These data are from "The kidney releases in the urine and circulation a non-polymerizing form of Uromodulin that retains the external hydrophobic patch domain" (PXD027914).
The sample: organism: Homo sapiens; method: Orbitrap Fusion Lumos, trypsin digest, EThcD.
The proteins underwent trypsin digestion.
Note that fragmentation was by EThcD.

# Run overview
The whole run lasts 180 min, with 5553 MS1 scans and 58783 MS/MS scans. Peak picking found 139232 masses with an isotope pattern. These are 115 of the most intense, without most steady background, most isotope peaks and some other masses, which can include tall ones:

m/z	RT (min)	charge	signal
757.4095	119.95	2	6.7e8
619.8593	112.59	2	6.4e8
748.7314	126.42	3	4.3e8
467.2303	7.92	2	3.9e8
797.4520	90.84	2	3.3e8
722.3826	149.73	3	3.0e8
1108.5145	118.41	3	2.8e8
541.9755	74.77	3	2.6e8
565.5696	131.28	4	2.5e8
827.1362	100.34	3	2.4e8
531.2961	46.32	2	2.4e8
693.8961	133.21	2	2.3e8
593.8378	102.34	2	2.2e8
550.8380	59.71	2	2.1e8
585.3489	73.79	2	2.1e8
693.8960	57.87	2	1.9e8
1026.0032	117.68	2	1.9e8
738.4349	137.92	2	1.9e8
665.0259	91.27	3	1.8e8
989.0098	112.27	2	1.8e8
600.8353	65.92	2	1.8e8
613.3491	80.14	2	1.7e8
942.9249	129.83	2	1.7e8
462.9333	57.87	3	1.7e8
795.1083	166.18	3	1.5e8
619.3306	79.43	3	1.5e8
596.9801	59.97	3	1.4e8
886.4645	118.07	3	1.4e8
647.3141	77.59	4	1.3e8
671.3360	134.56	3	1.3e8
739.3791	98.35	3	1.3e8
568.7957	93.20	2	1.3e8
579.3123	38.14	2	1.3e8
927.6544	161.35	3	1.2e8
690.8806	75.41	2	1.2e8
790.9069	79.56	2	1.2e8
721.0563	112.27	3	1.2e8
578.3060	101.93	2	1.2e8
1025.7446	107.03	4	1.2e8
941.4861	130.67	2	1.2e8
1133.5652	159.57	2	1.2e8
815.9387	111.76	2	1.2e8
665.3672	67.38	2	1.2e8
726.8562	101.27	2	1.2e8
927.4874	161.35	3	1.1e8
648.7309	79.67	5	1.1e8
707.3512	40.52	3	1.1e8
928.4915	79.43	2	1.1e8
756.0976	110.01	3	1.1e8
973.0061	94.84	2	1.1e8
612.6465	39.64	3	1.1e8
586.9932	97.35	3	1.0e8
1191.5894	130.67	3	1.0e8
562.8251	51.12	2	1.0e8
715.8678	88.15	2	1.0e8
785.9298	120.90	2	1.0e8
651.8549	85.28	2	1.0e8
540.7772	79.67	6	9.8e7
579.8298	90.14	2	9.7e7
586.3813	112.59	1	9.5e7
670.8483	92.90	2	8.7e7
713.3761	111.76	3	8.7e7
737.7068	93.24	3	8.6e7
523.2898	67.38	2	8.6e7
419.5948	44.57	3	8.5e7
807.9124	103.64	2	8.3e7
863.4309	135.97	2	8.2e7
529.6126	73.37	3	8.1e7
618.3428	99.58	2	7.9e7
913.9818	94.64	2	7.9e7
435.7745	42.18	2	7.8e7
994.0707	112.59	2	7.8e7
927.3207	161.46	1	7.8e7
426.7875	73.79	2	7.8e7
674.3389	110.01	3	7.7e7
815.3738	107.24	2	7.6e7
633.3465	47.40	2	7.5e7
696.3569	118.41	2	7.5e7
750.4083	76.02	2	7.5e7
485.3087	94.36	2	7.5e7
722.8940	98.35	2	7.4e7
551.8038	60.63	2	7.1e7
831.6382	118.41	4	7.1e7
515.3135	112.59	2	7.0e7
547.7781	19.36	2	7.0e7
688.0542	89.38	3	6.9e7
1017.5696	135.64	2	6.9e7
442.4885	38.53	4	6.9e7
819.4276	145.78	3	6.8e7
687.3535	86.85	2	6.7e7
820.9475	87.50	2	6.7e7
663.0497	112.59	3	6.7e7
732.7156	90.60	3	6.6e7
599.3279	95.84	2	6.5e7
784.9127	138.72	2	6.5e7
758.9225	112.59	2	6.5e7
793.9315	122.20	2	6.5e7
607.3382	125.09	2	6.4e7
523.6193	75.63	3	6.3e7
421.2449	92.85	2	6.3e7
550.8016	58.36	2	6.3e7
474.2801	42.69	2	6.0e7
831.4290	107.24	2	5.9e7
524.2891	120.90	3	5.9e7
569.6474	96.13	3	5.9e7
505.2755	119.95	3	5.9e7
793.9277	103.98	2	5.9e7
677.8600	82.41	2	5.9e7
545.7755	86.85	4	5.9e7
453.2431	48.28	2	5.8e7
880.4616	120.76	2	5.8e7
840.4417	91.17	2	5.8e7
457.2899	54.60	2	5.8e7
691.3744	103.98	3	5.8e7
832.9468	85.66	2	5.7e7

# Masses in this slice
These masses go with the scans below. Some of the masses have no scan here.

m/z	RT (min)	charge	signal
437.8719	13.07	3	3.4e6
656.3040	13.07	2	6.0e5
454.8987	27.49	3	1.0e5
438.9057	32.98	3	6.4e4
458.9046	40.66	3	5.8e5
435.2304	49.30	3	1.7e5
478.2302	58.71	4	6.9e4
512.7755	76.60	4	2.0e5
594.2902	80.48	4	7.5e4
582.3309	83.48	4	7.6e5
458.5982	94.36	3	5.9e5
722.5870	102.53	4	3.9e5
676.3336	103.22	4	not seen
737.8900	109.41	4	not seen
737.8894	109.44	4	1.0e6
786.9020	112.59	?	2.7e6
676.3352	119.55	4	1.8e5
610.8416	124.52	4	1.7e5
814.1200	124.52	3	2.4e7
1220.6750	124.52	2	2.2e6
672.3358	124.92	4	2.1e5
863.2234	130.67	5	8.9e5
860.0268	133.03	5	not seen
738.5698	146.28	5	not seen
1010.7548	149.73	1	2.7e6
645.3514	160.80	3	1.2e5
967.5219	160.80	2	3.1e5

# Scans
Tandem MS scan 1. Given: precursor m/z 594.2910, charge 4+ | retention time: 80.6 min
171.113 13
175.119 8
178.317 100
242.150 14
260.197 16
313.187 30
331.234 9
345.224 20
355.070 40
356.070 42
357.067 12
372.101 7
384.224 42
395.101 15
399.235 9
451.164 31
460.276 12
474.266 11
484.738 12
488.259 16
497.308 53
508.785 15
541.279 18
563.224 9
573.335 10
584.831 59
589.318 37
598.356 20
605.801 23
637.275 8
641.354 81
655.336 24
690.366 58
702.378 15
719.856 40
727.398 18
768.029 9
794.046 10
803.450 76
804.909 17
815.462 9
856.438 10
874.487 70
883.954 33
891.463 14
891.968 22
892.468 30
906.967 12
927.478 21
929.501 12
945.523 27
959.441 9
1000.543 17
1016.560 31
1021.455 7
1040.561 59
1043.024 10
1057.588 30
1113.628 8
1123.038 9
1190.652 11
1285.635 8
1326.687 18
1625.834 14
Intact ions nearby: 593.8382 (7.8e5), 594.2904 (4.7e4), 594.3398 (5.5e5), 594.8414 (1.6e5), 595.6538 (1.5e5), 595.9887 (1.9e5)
What each peak is:
z16^2	906.967
c5	563.224
c9	1021.455
c11^2 +DH	637.275
c17^2	959.441
c20^2 +VEV	1123.038
Peptide call: GQC(cam)AELC(cam)GKDHGFMPIVVEVK, probability 90%
Looks chimeric with: GIAAALTEEALK, 2+, precursor 593.84. Ions: b2 171.113, b3 242.150, y2 260.197, b4 313.187, y3 331.234, b5 384.224, y4 460.276, b6 497.308, y5 589.318, b7 598.356, y6 690.366, b8 727.398, y7 803.450, b9 856.438, y8 874.487, b10 927.478, y9 945.523, y10 1016.560, b11 1040.561

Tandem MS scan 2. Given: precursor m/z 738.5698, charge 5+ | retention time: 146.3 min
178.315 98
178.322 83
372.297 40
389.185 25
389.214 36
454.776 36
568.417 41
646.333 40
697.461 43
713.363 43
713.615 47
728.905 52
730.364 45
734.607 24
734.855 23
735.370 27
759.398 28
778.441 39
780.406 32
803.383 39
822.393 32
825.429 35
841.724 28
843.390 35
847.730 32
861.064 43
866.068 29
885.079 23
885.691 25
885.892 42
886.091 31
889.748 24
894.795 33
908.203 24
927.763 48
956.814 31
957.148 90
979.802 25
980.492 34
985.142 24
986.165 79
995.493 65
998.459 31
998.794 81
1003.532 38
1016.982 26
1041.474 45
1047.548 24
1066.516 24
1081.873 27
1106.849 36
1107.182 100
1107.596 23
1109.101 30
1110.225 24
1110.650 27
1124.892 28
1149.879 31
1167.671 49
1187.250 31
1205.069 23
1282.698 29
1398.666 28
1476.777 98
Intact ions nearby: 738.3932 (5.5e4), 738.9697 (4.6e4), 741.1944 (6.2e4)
What each peak is:
y23^3	866.068
y24^3 +A	889.748
y26^3 +GG	927.763
z7	822.393
z21^3	803.383
z22^3 +D	841.724
z28^3	998.459
z29^3 +E	1041.474
z31^3 +VP	1106.849
b8^2	454.776
c3 +IIK	372.297
c5 +VP	568.417
c6 +E	697.461
c11	1110.650
c12 +G	1167.671
c13 +D	1282.698
c15^2 +NY	780.406
c19^2	1003.532
c23^3	825.429
c25^3 +AH	894.795
c27^3 +AD	956.814
c30^3 +DLF	1081.873
c33^3 +QGM	1187.250
y16-17^2	885.892
c27^3 iso1	957.148
z28^3 iso1	998.794
z31^3 iso1	1107.182
Peptide call: IIKVPEEVGGAGDNYVFLSSMIHAHADDLFQGMK, probability 90%

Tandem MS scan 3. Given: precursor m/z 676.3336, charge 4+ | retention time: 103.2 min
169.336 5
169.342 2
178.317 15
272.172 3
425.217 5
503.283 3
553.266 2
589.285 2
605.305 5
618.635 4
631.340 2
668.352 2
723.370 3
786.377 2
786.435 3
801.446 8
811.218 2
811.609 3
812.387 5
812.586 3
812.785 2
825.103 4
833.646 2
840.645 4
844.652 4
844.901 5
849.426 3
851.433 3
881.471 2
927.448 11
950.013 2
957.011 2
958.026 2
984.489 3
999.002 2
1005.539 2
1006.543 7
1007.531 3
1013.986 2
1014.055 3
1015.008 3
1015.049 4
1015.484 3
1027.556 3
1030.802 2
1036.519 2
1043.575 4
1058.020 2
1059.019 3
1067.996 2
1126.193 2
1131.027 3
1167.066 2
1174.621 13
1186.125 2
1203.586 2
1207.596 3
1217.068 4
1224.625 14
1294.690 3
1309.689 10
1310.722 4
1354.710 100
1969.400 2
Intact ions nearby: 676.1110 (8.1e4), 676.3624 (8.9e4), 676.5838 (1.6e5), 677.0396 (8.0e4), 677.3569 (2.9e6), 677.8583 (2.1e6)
What each peak is:
y2 +PR	272.172
y5 +FAD	605.305
y7 +PF	849.426
y7^2	425.217
z5	589.285
z19^2	1131.027
z21^2 +TA	1217.068
b16^2	927.448
b16^3	618.635
c17^2	984.489
c18^2 +F	1058.020
c20^2 +FA	1167.066
Peptide call: RPTAQLLM(ox)TMHEIEGEPFFADPR, probability 35% or RPTAQLLM(ox)TMHELEGEPFFADPR, probability 35% or RPTAQLLMTM(ox)HEIEGEPFFADPR, probability 20%

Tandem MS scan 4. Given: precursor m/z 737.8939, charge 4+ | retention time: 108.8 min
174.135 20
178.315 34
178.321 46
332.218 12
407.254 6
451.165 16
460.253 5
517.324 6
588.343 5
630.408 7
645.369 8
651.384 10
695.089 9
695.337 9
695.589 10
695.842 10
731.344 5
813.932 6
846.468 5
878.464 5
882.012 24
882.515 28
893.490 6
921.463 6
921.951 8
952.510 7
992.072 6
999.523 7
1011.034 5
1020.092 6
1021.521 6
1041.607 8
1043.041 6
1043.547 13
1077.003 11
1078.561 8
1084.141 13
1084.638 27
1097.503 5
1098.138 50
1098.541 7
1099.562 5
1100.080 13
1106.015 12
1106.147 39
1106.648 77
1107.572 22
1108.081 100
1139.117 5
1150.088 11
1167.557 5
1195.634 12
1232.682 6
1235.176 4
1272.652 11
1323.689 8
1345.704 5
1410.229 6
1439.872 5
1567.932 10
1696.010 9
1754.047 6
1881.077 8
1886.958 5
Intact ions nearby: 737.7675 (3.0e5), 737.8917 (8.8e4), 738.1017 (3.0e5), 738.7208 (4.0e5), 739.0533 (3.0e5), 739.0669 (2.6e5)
What each peak is:
z17^2	813.932
z21^2	999.523
z22^2 +S	1043.041
z24^2 +DV	1150.088
b11	1107.572
c6	651.384
c9 +DVS	952.510
c12 +TAA	1195.634
c13 +Q	1323.689
c21^2	1011.034
c28^2	1345.704
c29^2 +E	1410.229
b4-18	460.253
c3-1	407.254
z22^2 iso1	1043.547
Peptide call: YKVSVGDVSTAAQASNAVLAAAIANKGDEK, probability 90%

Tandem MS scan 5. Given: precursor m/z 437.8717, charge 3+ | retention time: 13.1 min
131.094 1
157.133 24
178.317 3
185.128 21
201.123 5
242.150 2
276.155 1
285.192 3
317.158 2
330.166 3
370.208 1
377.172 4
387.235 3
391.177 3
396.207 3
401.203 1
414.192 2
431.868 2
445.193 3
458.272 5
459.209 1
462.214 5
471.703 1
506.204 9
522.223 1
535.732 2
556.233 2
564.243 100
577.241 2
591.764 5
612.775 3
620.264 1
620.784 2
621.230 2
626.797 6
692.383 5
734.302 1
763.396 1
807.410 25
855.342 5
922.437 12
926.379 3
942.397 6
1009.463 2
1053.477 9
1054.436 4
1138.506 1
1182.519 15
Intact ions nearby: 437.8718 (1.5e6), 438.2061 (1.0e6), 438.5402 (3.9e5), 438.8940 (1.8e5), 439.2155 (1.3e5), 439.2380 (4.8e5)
What each peak is:
y2 +EK	276.155
y4 +DM	522.223
y6 +PD	734.302
y8 +AH	942.397
y8^2	471.703
y9^2 +Q	535.732
y10^2 +G	564.243
y11^2 +I	620.784
y11^3	414.192
z1 +K	131.094
z3 +ME	391.177
z4 +D	506.204
z5 +D	621.230
z7 +HP	855.342
z8 +A	926.379
z9 +Q	1054.436
z10^2 +G	556.233
z11^2 +I	612.775
b2 +AI	185.128
b3 +G	242.150
b4 +Q	370.208
c4	387.235
c5 +A	458.272
c7 +HP	692.383
c8 +D	807.410
c9 +D	922.437
c10 +M	1053.477
c11 +E	1182.519
c11^2	591.764
a2	157.133
prec-18^3	431.868
Peptide call: AIGQAHPDDMEK, probability 99%

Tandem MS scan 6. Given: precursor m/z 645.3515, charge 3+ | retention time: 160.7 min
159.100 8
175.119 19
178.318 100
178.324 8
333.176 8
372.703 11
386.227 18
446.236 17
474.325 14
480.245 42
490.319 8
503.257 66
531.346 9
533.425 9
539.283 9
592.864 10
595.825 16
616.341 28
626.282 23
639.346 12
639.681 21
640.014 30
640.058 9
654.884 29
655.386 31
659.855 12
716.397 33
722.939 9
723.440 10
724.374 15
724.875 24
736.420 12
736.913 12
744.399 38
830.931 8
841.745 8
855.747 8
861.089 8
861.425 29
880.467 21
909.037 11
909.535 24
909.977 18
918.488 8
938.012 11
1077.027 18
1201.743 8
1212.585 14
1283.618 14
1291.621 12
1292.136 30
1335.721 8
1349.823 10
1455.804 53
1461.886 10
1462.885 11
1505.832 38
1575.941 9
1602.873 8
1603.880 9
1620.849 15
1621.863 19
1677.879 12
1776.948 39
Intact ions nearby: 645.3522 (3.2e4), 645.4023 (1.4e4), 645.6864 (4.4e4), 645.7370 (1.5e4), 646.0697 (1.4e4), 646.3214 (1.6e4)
What each peak is:
y1 +R	175.119
y4 +DGV	446.236
y5 +G	503.257
y6 +I	616.341
y7 +Q	744.399
y7^2	372.703
y13^2	654.884
y14^2 +Y	736.420
z1 +R	159.100
z14	1455.804
z15 +F	1602.873
z17^2 +DT	909.977
b5	626.282
c3 +VDT	333.176
c4 +F	480.245
c12	1335.721
c14 +IG	1505.832
c15 +D	1620.849
c16 +G	1677.879
c17 +V	1776.948
z15+1	1603.880
prec-18^3	639.346
prec-18^3 iso1	639.681
prec-18^3 iso2	640.014
y13^2 iso1	655.386
c15 iso1	1621.863
Peptide call: VDTFYPIAGLIQIGDGVR, probability 85% or VDTFYPIAGLLQIGDGVR, probability 15%
The sequence fits with Ile and with Leu.

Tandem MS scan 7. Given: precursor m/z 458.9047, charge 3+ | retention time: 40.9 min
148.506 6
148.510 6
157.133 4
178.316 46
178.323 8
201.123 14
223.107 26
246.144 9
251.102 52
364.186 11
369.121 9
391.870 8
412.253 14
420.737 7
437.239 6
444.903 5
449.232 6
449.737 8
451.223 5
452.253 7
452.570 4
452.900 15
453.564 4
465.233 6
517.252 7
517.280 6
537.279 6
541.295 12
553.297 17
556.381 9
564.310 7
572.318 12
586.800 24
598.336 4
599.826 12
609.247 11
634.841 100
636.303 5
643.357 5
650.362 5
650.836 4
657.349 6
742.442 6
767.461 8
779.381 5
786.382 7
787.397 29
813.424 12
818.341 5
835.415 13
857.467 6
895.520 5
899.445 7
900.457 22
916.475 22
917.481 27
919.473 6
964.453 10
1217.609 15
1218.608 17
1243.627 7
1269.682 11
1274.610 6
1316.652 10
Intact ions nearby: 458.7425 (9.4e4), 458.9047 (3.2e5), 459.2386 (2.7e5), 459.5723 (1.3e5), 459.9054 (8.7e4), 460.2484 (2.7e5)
What each peak is:
y9^2	572.318
z3 +RPR	412.253
z4 +E	541.295
z6 +LI	767.461
z7 +Q	895.520
z9^2 +TM	564.310
z10^2 +A	599.826
c5	609.247
c7 +LI	835.415
c8 +E	964.453
c10 +RP	1217.609
prec-18^3	452.900
c10 iso1	1218.608
Peptide call: C(cam)ATMQLIERPR, probability 99%

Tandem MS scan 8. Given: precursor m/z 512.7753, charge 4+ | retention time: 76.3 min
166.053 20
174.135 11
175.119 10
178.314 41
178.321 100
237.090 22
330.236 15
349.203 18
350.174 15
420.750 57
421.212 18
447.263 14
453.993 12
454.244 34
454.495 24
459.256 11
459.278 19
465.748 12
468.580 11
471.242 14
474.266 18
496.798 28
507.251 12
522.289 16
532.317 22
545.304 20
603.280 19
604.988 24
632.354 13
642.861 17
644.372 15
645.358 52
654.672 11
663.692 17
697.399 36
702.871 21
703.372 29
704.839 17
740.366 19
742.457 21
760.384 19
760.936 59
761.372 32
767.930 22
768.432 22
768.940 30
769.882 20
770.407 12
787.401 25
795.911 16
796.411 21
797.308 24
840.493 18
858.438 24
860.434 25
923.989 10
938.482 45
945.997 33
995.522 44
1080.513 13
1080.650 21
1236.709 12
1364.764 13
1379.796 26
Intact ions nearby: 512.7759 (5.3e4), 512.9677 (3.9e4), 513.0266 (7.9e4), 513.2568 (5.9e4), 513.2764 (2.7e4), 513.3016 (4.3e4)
What each peak is:
y1 +R	175.119
z14^2	795.911
z15^2 +E	860.434
z16^2 +R	938.482
b11^2	702.871
c1 +R	174.135
c2 +R	330.236
c3 +E	459.278
c4 +W	645.358
c5 +D	760.384
c7^2 +VA	465.748
c8^2 +L	522.289
c10^2 +LQ	642.861
c12^2 +HI	767.930
c16^2	945.997
c6-1	858.438
b11^2 iso1	703.372
c12^2 iso1	768.432
c12^2 iso2	768.940
z14^2 iso1	796.411
Peptide call: RREWDVALLQHIDPSGR, probability 99%

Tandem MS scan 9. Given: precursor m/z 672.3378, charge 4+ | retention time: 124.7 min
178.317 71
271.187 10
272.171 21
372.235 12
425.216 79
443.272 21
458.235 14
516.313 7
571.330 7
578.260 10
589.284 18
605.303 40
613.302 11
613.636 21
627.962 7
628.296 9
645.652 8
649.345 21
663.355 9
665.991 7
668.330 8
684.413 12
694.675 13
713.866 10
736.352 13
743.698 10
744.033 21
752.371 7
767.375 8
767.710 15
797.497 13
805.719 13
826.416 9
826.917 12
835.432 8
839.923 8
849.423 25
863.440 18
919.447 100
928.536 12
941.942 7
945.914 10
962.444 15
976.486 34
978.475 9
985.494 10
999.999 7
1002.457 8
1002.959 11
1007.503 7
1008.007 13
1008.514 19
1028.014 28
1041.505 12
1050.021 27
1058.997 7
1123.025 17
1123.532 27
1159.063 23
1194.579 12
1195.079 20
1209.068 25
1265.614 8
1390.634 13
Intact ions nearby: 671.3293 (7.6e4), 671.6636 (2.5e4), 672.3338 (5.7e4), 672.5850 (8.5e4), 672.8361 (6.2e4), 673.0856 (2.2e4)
What each peak is:
y2 +PR	272.171
y4 +AD	458.235
y5 +F	605.303
y6 +F	752.371
y7 +P	849.423
y7^2	425.216
y8 +E	978.475
y22^2	1265.614
z5	589.284
z6 +F	736.352
z8 +EP	962.444
z12	1390.634
z16^2	945.914
z17^2 +L	1002.457
z18^2 +L	1058.997
z19^2 +Q	1123.025
z21^2 +TA	1209.068
b14^2	826.416
b16^2 +GE	919.447
b16^3	613.302
b17^3 +P	645.652
b18^2 +F	1041.505
b18^3	694.675
b19^3 +F	743.698
b20^3 +A	767.375
b21^3 +D	805.719
c2 +RP	271.187
c3 +T	372.235
c4 +A	443.272
c5 +Q	571.330
c6 +L	684.413
c7 +L	797.497
c8 +M	928.536
c11^2 +TMH	649.345
c12^2 +E	713.866
c15^2 +IEG	863.440
c17^2 +EP	976.486
c18^2 +F	1050.021
c20^2 +FA	1159.063
int PFFAD	578.260
b16^3 iso1	613.636
b19^3 iso1	744.033
b20^3 iso1	767.710
b14^2 iso1	826.917
z17^2 iso1	1002.959
z19^2 iso1	1123.532
Peptide call: RPTAQLLMTMHEIEGEPFFADPR, probability 45% or RPTAQLLMTMHELEGEPFFADPR, probability 45%
The sequence fits with Ile and with Leu.

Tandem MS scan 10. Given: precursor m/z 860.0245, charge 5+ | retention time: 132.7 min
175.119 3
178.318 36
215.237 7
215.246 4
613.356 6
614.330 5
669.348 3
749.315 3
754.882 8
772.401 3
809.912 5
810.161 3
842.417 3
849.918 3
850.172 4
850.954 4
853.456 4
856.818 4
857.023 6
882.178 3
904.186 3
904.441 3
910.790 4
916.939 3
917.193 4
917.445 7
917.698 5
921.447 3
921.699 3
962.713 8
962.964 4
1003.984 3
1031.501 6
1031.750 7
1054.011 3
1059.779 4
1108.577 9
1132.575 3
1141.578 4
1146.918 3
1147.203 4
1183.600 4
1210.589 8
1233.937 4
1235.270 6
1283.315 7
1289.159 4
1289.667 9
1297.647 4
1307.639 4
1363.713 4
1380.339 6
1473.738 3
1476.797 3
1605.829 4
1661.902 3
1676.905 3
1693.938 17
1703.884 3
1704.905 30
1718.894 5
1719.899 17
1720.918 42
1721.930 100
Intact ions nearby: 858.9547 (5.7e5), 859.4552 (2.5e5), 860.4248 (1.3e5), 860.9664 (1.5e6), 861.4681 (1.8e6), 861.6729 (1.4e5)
What each peak is:
y1 +R	175.119
y4 +YYL	614.330
y6 +SA	772.401
z5	669.348
z23^2	1307.639
z31^3	1183.600
c7	749.315
c15^2	842.417
c34^3	1233.937
c37^3 +YYL	1380.339
Peptide call: AMTSDPENRVPHLAFQPDSLSAHPILPIEAC(cam)ESAYYLR, probability 60%

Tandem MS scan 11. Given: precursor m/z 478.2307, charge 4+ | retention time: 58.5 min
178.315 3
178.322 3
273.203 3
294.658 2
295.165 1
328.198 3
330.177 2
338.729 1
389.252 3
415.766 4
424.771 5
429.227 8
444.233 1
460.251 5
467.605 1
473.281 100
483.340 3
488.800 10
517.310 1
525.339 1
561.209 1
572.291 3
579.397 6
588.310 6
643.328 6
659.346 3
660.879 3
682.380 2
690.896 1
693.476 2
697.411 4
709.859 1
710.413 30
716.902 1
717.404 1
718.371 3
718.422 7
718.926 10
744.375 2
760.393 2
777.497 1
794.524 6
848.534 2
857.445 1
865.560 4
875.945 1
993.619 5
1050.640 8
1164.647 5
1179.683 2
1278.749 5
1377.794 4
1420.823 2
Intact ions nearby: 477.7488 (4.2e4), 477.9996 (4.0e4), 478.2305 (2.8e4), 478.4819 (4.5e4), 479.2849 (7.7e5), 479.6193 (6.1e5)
What each peak is:
c5	561.209
Peptide call: SM(ox)DHGEASAIAAGVVWHR, probability 60%

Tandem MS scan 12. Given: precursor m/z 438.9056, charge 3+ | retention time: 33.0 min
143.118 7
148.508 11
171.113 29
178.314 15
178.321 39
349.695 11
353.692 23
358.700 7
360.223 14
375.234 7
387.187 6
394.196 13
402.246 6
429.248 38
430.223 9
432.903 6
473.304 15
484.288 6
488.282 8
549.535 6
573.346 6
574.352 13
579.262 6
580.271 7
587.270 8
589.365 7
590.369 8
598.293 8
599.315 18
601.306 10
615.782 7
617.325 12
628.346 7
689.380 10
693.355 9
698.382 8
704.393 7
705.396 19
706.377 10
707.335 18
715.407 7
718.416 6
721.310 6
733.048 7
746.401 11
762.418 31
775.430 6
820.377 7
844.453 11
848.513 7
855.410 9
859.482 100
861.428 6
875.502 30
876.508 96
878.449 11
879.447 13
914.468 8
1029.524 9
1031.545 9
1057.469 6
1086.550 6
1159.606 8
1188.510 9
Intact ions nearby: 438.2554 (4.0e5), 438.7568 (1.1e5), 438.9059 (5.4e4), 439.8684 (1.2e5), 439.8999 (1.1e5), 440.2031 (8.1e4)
What each peak is:
y4	360.223
y5 +Q	488.282
y6 +E	617.325
y7^2 +V	358.700
z6	601.306
z9 +VDV	914.468
b4	484.288
b5 +D	599.315
b6 +V	698.382
b6^2	349.695
c3 +RID	402.246
c6 +VDV	715.407
c7 +E	844.453
c9 +QG	1029.524
c10 +G	1086.550
prec-18^3	432.903
Peptide call: RIDVDVEQGGVK, probability 99%

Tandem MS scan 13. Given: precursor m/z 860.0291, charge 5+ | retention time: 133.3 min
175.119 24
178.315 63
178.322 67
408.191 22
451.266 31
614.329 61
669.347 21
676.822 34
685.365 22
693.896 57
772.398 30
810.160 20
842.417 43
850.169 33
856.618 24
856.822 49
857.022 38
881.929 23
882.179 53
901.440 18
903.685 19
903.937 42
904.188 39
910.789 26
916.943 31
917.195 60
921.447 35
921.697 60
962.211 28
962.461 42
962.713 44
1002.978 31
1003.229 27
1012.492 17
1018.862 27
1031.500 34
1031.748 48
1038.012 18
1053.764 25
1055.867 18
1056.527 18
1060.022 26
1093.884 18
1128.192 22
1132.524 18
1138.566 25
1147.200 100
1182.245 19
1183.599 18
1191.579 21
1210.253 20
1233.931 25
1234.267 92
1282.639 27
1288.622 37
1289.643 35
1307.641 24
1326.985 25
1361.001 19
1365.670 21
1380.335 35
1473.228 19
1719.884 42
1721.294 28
What each peak is:
y1 +R	175.119
y3 +YL	451.266
y4 +Y	614.329
y5 +A	685.365
y6 +S	772.398
y7 +E	901.440
z5	669.347
z23^2	1307.641
z26^2 +LAF	1473.228
z31^3	1183.599
c4	408.191
c12^2	676.822
c15^2 +LAF	842.417
c18^2 +QPD	1012.492
c22^2	1191.579
c33^3	1210.253
c34^3 +A	1233.931
c37^3 +YYL	1380.335
prec-17^5	856.618
prec-17^5 iso1	856.822
prec-17^5 iso2	857.022
c34^3 iso1	1234.267
Peptide call: AMTSDPENRVPHLAFQPDSLSAHPILPIEAC(cam)ESAYYLR, probability 90%

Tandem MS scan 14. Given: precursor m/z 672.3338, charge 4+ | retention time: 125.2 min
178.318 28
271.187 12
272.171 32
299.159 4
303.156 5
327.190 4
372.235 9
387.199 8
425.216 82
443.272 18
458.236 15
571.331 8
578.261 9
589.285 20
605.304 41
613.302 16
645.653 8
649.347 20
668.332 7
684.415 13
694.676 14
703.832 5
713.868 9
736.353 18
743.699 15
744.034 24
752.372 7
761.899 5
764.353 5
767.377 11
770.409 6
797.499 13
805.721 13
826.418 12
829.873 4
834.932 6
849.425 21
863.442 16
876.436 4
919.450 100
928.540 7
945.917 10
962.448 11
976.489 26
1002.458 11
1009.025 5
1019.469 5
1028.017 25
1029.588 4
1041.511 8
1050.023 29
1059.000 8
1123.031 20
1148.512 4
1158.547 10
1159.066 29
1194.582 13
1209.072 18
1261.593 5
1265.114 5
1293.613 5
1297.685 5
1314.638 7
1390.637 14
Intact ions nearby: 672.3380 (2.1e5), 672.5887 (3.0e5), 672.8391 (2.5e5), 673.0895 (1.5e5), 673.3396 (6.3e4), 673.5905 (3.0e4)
What each peak is:
y2 +PR	272.171
y3 +D	387.199
y4 +A	458.236
y5 +F	605.304
y5^2	303.156
y6 +F	752.372
y7 +P	849.425
y7^2	425.216
y12^2	703.832
z5	589.285
z6 +F	736.353
z8 +EP	962.448
z9 +G	1019.469
z10 +E	1148.512
z11 +I	1261.593
z12 +E	1390.637
z13^2 +H	764.353
z14^2 +M	829.873
z16^2 +MT	945.917
z17^2 +L	1002.458
z18^2 +L	1059.000
z19^2 +Q	1123.031
z20^2 +A	1158.547
z21^2 +T	1209.072
b13^2	761.899
b14^2 +E	826.418
b16^2 +GE	919.450
b16^3	613.302
b17^3 +P	645.653
b18^2 +F	1041.511
b18^3	694.676
b19^3 +F	743.699
b20^3 +A	767.377
b21^3 +D	805.721
c2 +RP	271.187
c3 +T	372.235
c4 +A	443.272
c5 +Q	571.331
c6 +L	684.415
c7 +L	797.499
c8 +M	928.540
c9 +T	1029.588
c11 +MH	1297.685
c11^2	649.347
c12^2 +E	713.868
c13^2 +I	770.409
c14^2 +E	834.932
c15^2 +G	863.442
c17^2 +EP	976.489
c18^2 +F	1050.023
c20^2 +FA	1159.066
c22^2 +DP	1265.114
int PFFAD	578.261
b19^3 iso1	744.034
Peptide call: RPTAQLLMTMHEIEGEPFFADPR, probability 50% or RPTAQLLMTMHELEGEPFFADPR, probability 50%
The sequence fits with Ile and with Leu.

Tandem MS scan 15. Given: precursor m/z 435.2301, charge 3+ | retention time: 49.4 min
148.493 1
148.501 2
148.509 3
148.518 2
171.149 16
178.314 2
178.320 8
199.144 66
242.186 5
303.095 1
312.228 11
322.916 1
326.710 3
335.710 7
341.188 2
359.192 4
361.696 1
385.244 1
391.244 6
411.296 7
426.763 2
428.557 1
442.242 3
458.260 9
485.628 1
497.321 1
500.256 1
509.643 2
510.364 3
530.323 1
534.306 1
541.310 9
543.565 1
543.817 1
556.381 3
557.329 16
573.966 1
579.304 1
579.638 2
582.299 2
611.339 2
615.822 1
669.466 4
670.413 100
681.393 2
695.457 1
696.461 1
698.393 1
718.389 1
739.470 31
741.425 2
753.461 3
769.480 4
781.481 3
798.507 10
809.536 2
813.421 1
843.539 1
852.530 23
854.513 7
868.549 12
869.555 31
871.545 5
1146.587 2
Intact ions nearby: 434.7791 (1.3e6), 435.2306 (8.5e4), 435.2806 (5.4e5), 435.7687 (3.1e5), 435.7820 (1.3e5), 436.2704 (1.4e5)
What each peak is:
y6^2	361.696
z11^2	615.822
b6	582.299
b7^2 +V	341.188
c5	500.256
c7 +VV	698.393
c8 +D	813.421
c11 +YLG	1146.587
Peptide call: GRPDGVVDYLGR, probability 90%
Looks chimeric with: VVLVVPDK, 2+, precursor 434.78. Ions: b2 199.144, b3 312.228, y3 359.192, b4 411.296, y4 458.260, b5 510.364, y5 557.329, y6 670.413, y7 769.480

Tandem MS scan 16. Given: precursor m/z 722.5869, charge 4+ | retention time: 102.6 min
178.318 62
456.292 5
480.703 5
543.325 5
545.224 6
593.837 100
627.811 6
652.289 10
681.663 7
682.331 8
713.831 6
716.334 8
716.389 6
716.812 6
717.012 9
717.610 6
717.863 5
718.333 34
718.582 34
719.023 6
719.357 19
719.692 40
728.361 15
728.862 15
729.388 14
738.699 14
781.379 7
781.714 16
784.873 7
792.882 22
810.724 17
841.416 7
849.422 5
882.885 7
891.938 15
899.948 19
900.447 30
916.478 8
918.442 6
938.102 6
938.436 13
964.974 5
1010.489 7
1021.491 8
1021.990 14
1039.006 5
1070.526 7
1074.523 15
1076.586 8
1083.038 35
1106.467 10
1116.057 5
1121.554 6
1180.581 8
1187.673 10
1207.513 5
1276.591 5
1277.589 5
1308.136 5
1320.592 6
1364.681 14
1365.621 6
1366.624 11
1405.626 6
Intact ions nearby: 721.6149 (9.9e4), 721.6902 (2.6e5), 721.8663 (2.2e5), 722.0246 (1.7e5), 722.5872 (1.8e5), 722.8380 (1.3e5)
What each peak is:
y12^2	728.361
y13^2 +E	792.882
y14^2 +L	849.422
y15^2 +T	899.948
y17^2 +NE	1021.491
y18^3 +L	719.023
z10^2	627.811
z13^2 +EGQ	784.873
z14^2 +L	841.416
z15^2 +T	891.938
b8^2	480.703
b9^2 +E	545.224
b11^2 +TL	652.289
b12^2 +E	716.812
c9	1106.467
c10 +T	1207.513
c11 +L	1320.592
c23^2	1365.621
y8-18	1010.489
y12-18^2	719.357
prec-17^4	718.333
prec-17^4 iso1	718.582
y12^2 iso1	728.862
y15^2 iso1	900.447
y17^2 iso1	1021.990
Peptide call: SHYC(cam)GQLNETLEGQEITLC(cam)GWVHR, probability 90%

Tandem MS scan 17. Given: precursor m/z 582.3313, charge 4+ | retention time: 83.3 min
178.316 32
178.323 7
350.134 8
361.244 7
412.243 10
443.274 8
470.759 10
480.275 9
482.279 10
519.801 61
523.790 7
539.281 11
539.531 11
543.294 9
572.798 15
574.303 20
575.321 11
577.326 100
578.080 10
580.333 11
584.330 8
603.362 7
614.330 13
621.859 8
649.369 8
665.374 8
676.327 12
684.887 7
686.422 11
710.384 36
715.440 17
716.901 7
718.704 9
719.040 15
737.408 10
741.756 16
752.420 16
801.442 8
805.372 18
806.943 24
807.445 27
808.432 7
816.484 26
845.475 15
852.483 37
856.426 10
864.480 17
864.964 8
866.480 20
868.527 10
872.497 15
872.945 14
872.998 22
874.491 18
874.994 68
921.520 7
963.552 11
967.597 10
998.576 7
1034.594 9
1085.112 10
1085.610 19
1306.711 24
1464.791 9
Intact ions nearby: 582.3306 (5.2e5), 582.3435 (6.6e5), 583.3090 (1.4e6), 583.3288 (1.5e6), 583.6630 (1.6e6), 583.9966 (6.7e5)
What each peak is:
y5	603.362
y9^2	480.275
y10^2 +S	523.790
y11^2 +L	580.333
y14^2 +SSV	716.901
y15^2 +A	752.420
z6	715.440
z12^2	621.859
z13^2 +S	665.374
z18^2	921.520
z21^3 +RPQ	741.756
b7^2	412.243
b11^2	584.330
b17^3	575.321
c9	998.576
c10 +S	1085.610
c16^2	806.943
c21^2	1085.112
prec-17^4	578.080
c16^2 iso1	807.445
Peptide call: SRPQQLLASSVLSGNGKPLAFR, probability 99%
Looks chimeric with: DSFGGEIVTIK, 2+, precursor 583.31. Ions: b3 350.134, y3 361.244, b8 805.372, y8 816.484, y9 963.552

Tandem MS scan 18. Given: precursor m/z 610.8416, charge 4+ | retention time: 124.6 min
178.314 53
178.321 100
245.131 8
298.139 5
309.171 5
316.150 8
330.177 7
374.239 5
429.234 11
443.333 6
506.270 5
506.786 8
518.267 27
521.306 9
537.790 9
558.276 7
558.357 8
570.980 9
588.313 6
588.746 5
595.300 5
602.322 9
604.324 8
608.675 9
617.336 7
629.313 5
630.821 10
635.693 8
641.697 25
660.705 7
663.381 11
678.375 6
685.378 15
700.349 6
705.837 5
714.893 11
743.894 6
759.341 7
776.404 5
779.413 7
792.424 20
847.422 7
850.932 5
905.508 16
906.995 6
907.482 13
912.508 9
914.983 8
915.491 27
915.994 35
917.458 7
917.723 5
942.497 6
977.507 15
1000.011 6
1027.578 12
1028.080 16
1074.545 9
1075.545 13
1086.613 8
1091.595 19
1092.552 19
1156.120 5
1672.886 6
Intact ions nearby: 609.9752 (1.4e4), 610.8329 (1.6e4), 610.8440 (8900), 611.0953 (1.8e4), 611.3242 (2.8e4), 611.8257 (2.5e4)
What each peak is:
y5	518.267
y6 +V	617.336
y6^2	309.171
y14^2	714.893
y18^2	906.995
z13^2	678.375
z19^2	942.497
z20^2 +D	1000.011
z23^2 +ALK	1156.120
b10^2	506.786
b18^2	912.508
c4	443.333
c5 +D	558.357
c11	1086.613
c21^2	1027.578
c22^2 +Q	1091.595
z6+1	602.322
c21^2 iso1	1028.080
Peptide call: IALKDSGIDVGSINDVILVGGQTR, probability 90%
Looks chimeric with: DSILEAAFGGIK, 2+, precursor 610.83. Ions: b3 316.150, y4 374.239, b4 429.234, y5 521.306, b5 558.276, b6 629.313, y7 663.381, b7 700.349, y8 792.424, b8 847.422, y9 905.508, b11 1074.545

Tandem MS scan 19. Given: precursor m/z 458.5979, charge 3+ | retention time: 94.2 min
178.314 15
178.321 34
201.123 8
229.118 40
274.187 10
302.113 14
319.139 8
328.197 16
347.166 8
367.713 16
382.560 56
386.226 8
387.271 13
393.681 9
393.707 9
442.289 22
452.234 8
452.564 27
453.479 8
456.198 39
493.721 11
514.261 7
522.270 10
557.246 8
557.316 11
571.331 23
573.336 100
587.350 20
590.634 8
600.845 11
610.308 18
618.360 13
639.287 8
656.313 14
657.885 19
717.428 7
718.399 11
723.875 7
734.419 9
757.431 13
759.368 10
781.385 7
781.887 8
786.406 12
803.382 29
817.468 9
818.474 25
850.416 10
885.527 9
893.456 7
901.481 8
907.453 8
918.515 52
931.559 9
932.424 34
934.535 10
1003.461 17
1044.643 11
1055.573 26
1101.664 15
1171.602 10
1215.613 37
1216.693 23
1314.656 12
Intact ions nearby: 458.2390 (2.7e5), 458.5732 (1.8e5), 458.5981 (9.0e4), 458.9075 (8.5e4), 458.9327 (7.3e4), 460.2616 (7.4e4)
What each peak is:
y3 +GDR	347.166
y5 +LI	573.336
y10^3	382.560
z5	557.316
z7 +VT	757.431
z8 +K	885.527
b2 +LD	229.118
c5	618.360
c6 +V	717.428
c7 +T	818.474
c8 +L	931.559
c9 +I	1044.643
c10 +G	1101.664
c11 +D	1216.693
c7-1	817.468
a2	201.123
Peptide call: LDPFKVTLIGDR, probability 99%
Looks chimeric with: WDHTVFEALVR, 3+, precursor 458.24. Ions: y2 274.187, b2 302.113, y3 387.271, y5 587.350, b5 639.287, y6 734.419, y8 934.535

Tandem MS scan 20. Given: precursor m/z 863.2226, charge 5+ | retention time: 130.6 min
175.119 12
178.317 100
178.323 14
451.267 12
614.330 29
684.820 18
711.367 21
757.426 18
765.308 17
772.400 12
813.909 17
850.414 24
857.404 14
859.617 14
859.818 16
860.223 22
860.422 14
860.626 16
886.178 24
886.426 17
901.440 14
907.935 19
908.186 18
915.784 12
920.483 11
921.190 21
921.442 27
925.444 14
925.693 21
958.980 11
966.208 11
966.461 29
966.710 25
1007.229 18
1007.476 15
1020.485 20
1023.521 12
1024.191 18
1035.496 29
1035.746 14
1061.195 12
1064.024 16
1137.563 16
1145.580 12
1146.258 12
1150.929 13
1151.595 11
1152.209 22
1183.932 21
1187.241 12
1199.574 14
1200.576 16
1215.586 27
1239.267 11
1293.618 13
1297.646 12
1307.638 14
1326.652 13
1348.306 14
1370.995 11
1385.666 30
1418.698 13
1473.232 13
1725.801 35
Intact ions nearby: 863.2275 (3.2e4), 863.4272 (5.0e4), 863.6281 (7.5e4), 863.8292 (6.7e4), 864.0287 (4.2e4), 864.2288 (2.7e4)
Against scan 13, this peptide measures about 15.97 Da heavier. The peaks in common include scan 13's y1, y3, y4, y6, y7, z23^2 and z26^2. Moved by the same mass, divided by the ion's charge: that scan's c12^2 to 684.820, c15^2 to 850.414, c18^2 to 1020.485, c22^2 to 1199.574, c33^3 to 1215.586.
What each peak is:
y1 +R	175.119
y3 +YL	451.267
y4 +Y	614.330
y6 +SA	772.400
y7 +E	901.440
y20^2	1145.580
y30^3	1150.929
z20^2	1137.563
z23^2 +QPD	1307.638
z26^2 +LAF	1473.232
c7	765.308
c12^2	684.820
c15^2 +LAF	850.414
c18^2 +QPD	1020.485
c22^2	1199.574
c25^3 +HPI	915.784
c28^3 +LPI	1023.521
c33^3	1215.586
c34^3 +A	1239.267
c35^3 +Y	1293.618
c37^3 +YL	1385.666
z7+1	886.426
prec-18^5	859.617
prec-17^5	859.818
Peptide call: AM(ox)TSDPENRVPHLAFQPDSLSAHPILPIEAC(cam)ESAYYLR, probability 90%

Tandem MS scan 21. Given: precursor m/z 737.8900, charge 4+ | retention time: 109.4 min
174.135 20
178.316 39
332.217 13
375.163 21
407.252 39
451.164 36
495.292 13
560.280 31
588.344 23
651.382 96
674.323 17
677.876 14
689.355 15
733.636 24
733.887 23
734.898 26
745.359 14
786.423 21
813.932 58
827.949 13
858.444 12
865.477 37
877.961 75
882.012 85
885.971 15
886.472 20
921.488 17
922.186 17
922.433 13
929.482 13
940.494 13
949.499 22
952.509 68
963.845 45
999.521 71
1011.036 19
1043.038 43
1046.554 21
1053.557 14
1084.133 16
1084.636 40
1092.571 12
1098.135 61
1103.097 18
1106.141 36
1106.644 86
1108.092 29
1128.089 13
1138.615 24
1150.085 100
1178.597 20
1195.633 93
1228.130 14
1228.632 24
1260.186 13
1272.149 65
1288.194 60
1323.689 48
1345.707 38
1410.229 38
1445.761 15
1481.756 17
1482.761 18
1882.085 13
Same precursor as scan 4. The peaks in common include scan 4's c13, c21^2, c28^2, c29^2, z17^2, z21^2, z22^2 and z24^2.
What each peak is:
y16^2	786.423
y18^2 +QA	885.971
y19^2 +A	921.488
z3 +DEK	375.163
z5 +KG	560.280
z6 +N	674.323
z7 +A	745.359
z8 +I	858.444
z9 +A	929.482
z14^2	677.876
z15^2 +N	734.898
z17^2 +AS	813.932
z18^2 +Q	877.961
z21^2 +TAA	999.521
z22^2 +S	1043.038
z23^2 +V	1092.571
z24^2 +D	1150.085
z26^2 +VG	1228.130
b12	1178.597
b14^2 +QA	689.355
c4	495.292
c6 +VG	651.382
c8 +DV	865.477
c9 +S	952.509
c10 +T	1053.557
c12 +AA	1195.633
c13 +Q	1323.689
c15 +AS	1481.756
c21^2	1011.036
c22^2 +A	1046.554
c23^2 +I	1103.097
c24^2 +A	1138.615
c27^2 +NKG	1288.194
c28^2 +D	1345.707
c29^2 +E	1410.229
c29^3	940.494
c3-1	407.252
prec-17^4	733.636
prec-17^4 iso1	733.887
y18^2 iso1	886.472
z26^2 iso1	1228.632
c15 iso1	1482.761
Peptide call: YKVSVGDVSTAAQASNAVLAAAIANKGDEK, probability 99%

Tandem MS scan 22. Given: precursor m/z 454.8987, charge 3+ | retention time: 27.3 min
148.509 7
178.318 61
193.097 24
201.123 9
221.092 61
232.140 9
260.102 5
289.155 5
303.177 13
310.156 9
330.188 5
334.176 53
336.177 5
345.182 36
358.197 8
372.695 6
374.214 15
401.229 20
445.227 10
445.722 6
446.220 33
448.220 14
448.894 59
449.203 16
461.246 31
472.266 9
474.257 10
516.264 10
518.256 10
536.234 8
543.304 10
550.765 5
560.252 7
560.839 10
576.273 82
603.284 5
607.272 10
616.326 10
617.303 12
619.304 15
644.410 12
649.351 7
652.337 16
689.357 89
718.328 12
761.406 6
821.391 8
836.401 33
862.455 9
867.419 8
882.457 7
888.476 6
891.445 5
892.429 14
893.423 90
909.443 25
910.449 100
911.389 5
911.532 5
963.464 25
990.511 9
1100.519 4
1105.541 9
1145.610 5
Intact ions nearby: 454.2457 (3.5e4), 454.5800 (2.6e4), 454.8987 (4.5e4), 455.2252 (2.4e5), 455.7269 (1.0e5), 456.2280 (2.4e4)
What each peak is:
y4	518.256
y5 +T	619.304
y5^2	310.156
z5	603.284
z7 +FA	821.391
z8 +A	892.429
z9 +A	963.464
z10 +H	1100.519
z10^2	550.765
b7^2	372.695
c3 +VFH	401.229
c4 +A	472.266
c5 +A	543.304
c7 +FA	761.406
c8 +T	862.455
c9 +Q	990.511
c10 +D	1105.541
c11^2 +Q	617.303
y8-18^2	445.722
prec-18^3	448.894
int FATQ	448.220
Peptide call: VFHAAFATQDQK, probability 99%

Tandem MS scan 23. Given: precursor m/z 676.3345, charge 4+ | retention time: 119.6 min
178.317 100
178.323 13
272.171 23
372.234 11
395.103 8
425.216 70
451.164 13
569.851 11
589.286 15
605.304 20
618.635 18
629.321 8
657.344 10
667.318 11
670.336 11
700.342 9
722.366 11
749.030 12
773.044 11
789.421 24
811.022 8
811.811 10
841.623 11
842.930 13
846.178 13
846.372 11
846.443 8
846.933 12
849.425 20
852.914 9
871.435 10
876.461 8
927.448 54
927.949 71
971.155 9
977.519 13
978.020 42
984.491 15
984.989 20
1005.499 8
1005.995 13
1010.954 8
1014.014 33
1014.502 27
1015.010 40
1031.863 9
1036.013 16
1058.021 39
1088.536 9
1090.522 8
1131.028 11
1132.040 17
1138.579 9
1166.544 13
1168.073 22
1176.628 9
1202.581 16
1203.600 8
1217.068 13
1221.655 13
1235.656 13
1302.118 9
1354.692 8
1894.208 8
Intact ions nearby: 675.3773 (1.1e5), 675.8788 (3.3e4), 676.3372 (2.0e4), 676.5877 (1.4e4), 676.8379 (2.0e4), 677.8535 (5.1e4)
What each peak is:
y2 +PR	272.171
y5 +FAD	605.304
y7 +PF	849.425
y7^2	425.216
z5	589.286
z19^2	1131.028
z20^2 +A	1166.544
z21^2 +T	1217.068
b16^2	927.448
b16^3	618.635
b19^3 +PFF	749.030
c3 +RPT	372.234
c10	1176.628
c11^2 +H	657.344
c14^2 +EIE	842.930
c15^2 +G	871.435
c17^2 +EP	984.491
c18^2 +F	1058.021
b16^2 iso1	927.949
c17^2 iso1	984.989
Peptide call: RPTAQLLM(ox)TMHEIEGEPFFADPR, probability 40% or RPTAQLLM(ox)TMHELEGEPFFADPR, probability 40% or RPTAQLLMTM(ox)HEIEGEPFFADPR, probability 20%

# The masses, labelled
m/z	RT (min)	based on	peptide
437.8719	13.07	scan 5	AIGQAHPDDMEK
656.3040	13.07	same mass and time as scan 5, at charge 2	AIGQAHPDDMEK
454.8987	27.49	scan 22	VFHAAFATQDQK
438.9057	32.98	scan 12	RIDVDVEQGGVK
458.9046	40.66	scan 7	C(cam)ATMQLIERPR
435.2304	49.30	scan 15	GRPDGVVDYLGR
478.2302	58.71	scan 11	SM(ox)DHGEASAIAAGVVWHR (uncertain)
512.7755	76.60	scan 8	RREWDVALLQHIDPSGR
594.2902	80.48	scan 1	GQC(cam)AELC(cam)GKDHGFMPIVVEVK
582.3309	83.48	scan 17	SRPQQLLASSVLSGNGKPLAFR
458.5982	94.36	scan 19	LDPFKVTLIGDR
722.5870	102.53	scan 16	SHYC(cam)GQLNETLEGQEITLC(cam)GWVHR
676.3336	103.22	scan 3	RPTAQLLM(ox)TMHEIEGEPFFADPR (site uncertain)
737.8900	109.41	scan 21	YKVSVGDVSTAAQASNAVLAAAIANKGDEK
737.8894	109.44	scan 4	YKVSVGDVSTAAQASNAVLAAAIANKGDEK
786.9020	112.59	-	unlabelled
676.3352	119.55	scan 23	RPTAQLLM(ox)TMHEIEGEPFFADPR (site uncertain)
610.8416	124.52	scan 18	IALKDSGIDVGSINDVILVGGQTR
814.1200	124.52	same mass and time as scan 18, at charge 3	IALKDSGIDVGSINDVILVGGQTR
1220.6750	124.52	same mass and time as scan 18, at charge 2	IALKDSGIDVGSINDVILVGGQTR
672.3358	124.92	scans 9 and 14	RPTAQLLMTMHEIEGEPFFADPR (I or L uncertain)
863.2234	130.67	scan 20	AM(ox)TSDPENRVPHLAFQPDSLSAHPILPIEAC(cam)ESAYYLR
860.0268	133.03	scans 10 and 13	AMTSDPENRVPHLAFQPDSLSAHPILPIEAC(cam)ESAYYLR
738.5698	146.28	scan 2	IIKVPEEVGGAGDNYVFLSSMIHAHADDLFQGMK
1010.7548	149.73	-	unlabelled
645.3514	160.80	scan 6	VDTFYPIAGLIQIGDGVR
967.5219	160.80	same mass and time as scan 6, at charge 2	VDTFYPIAGLIQIGDGVR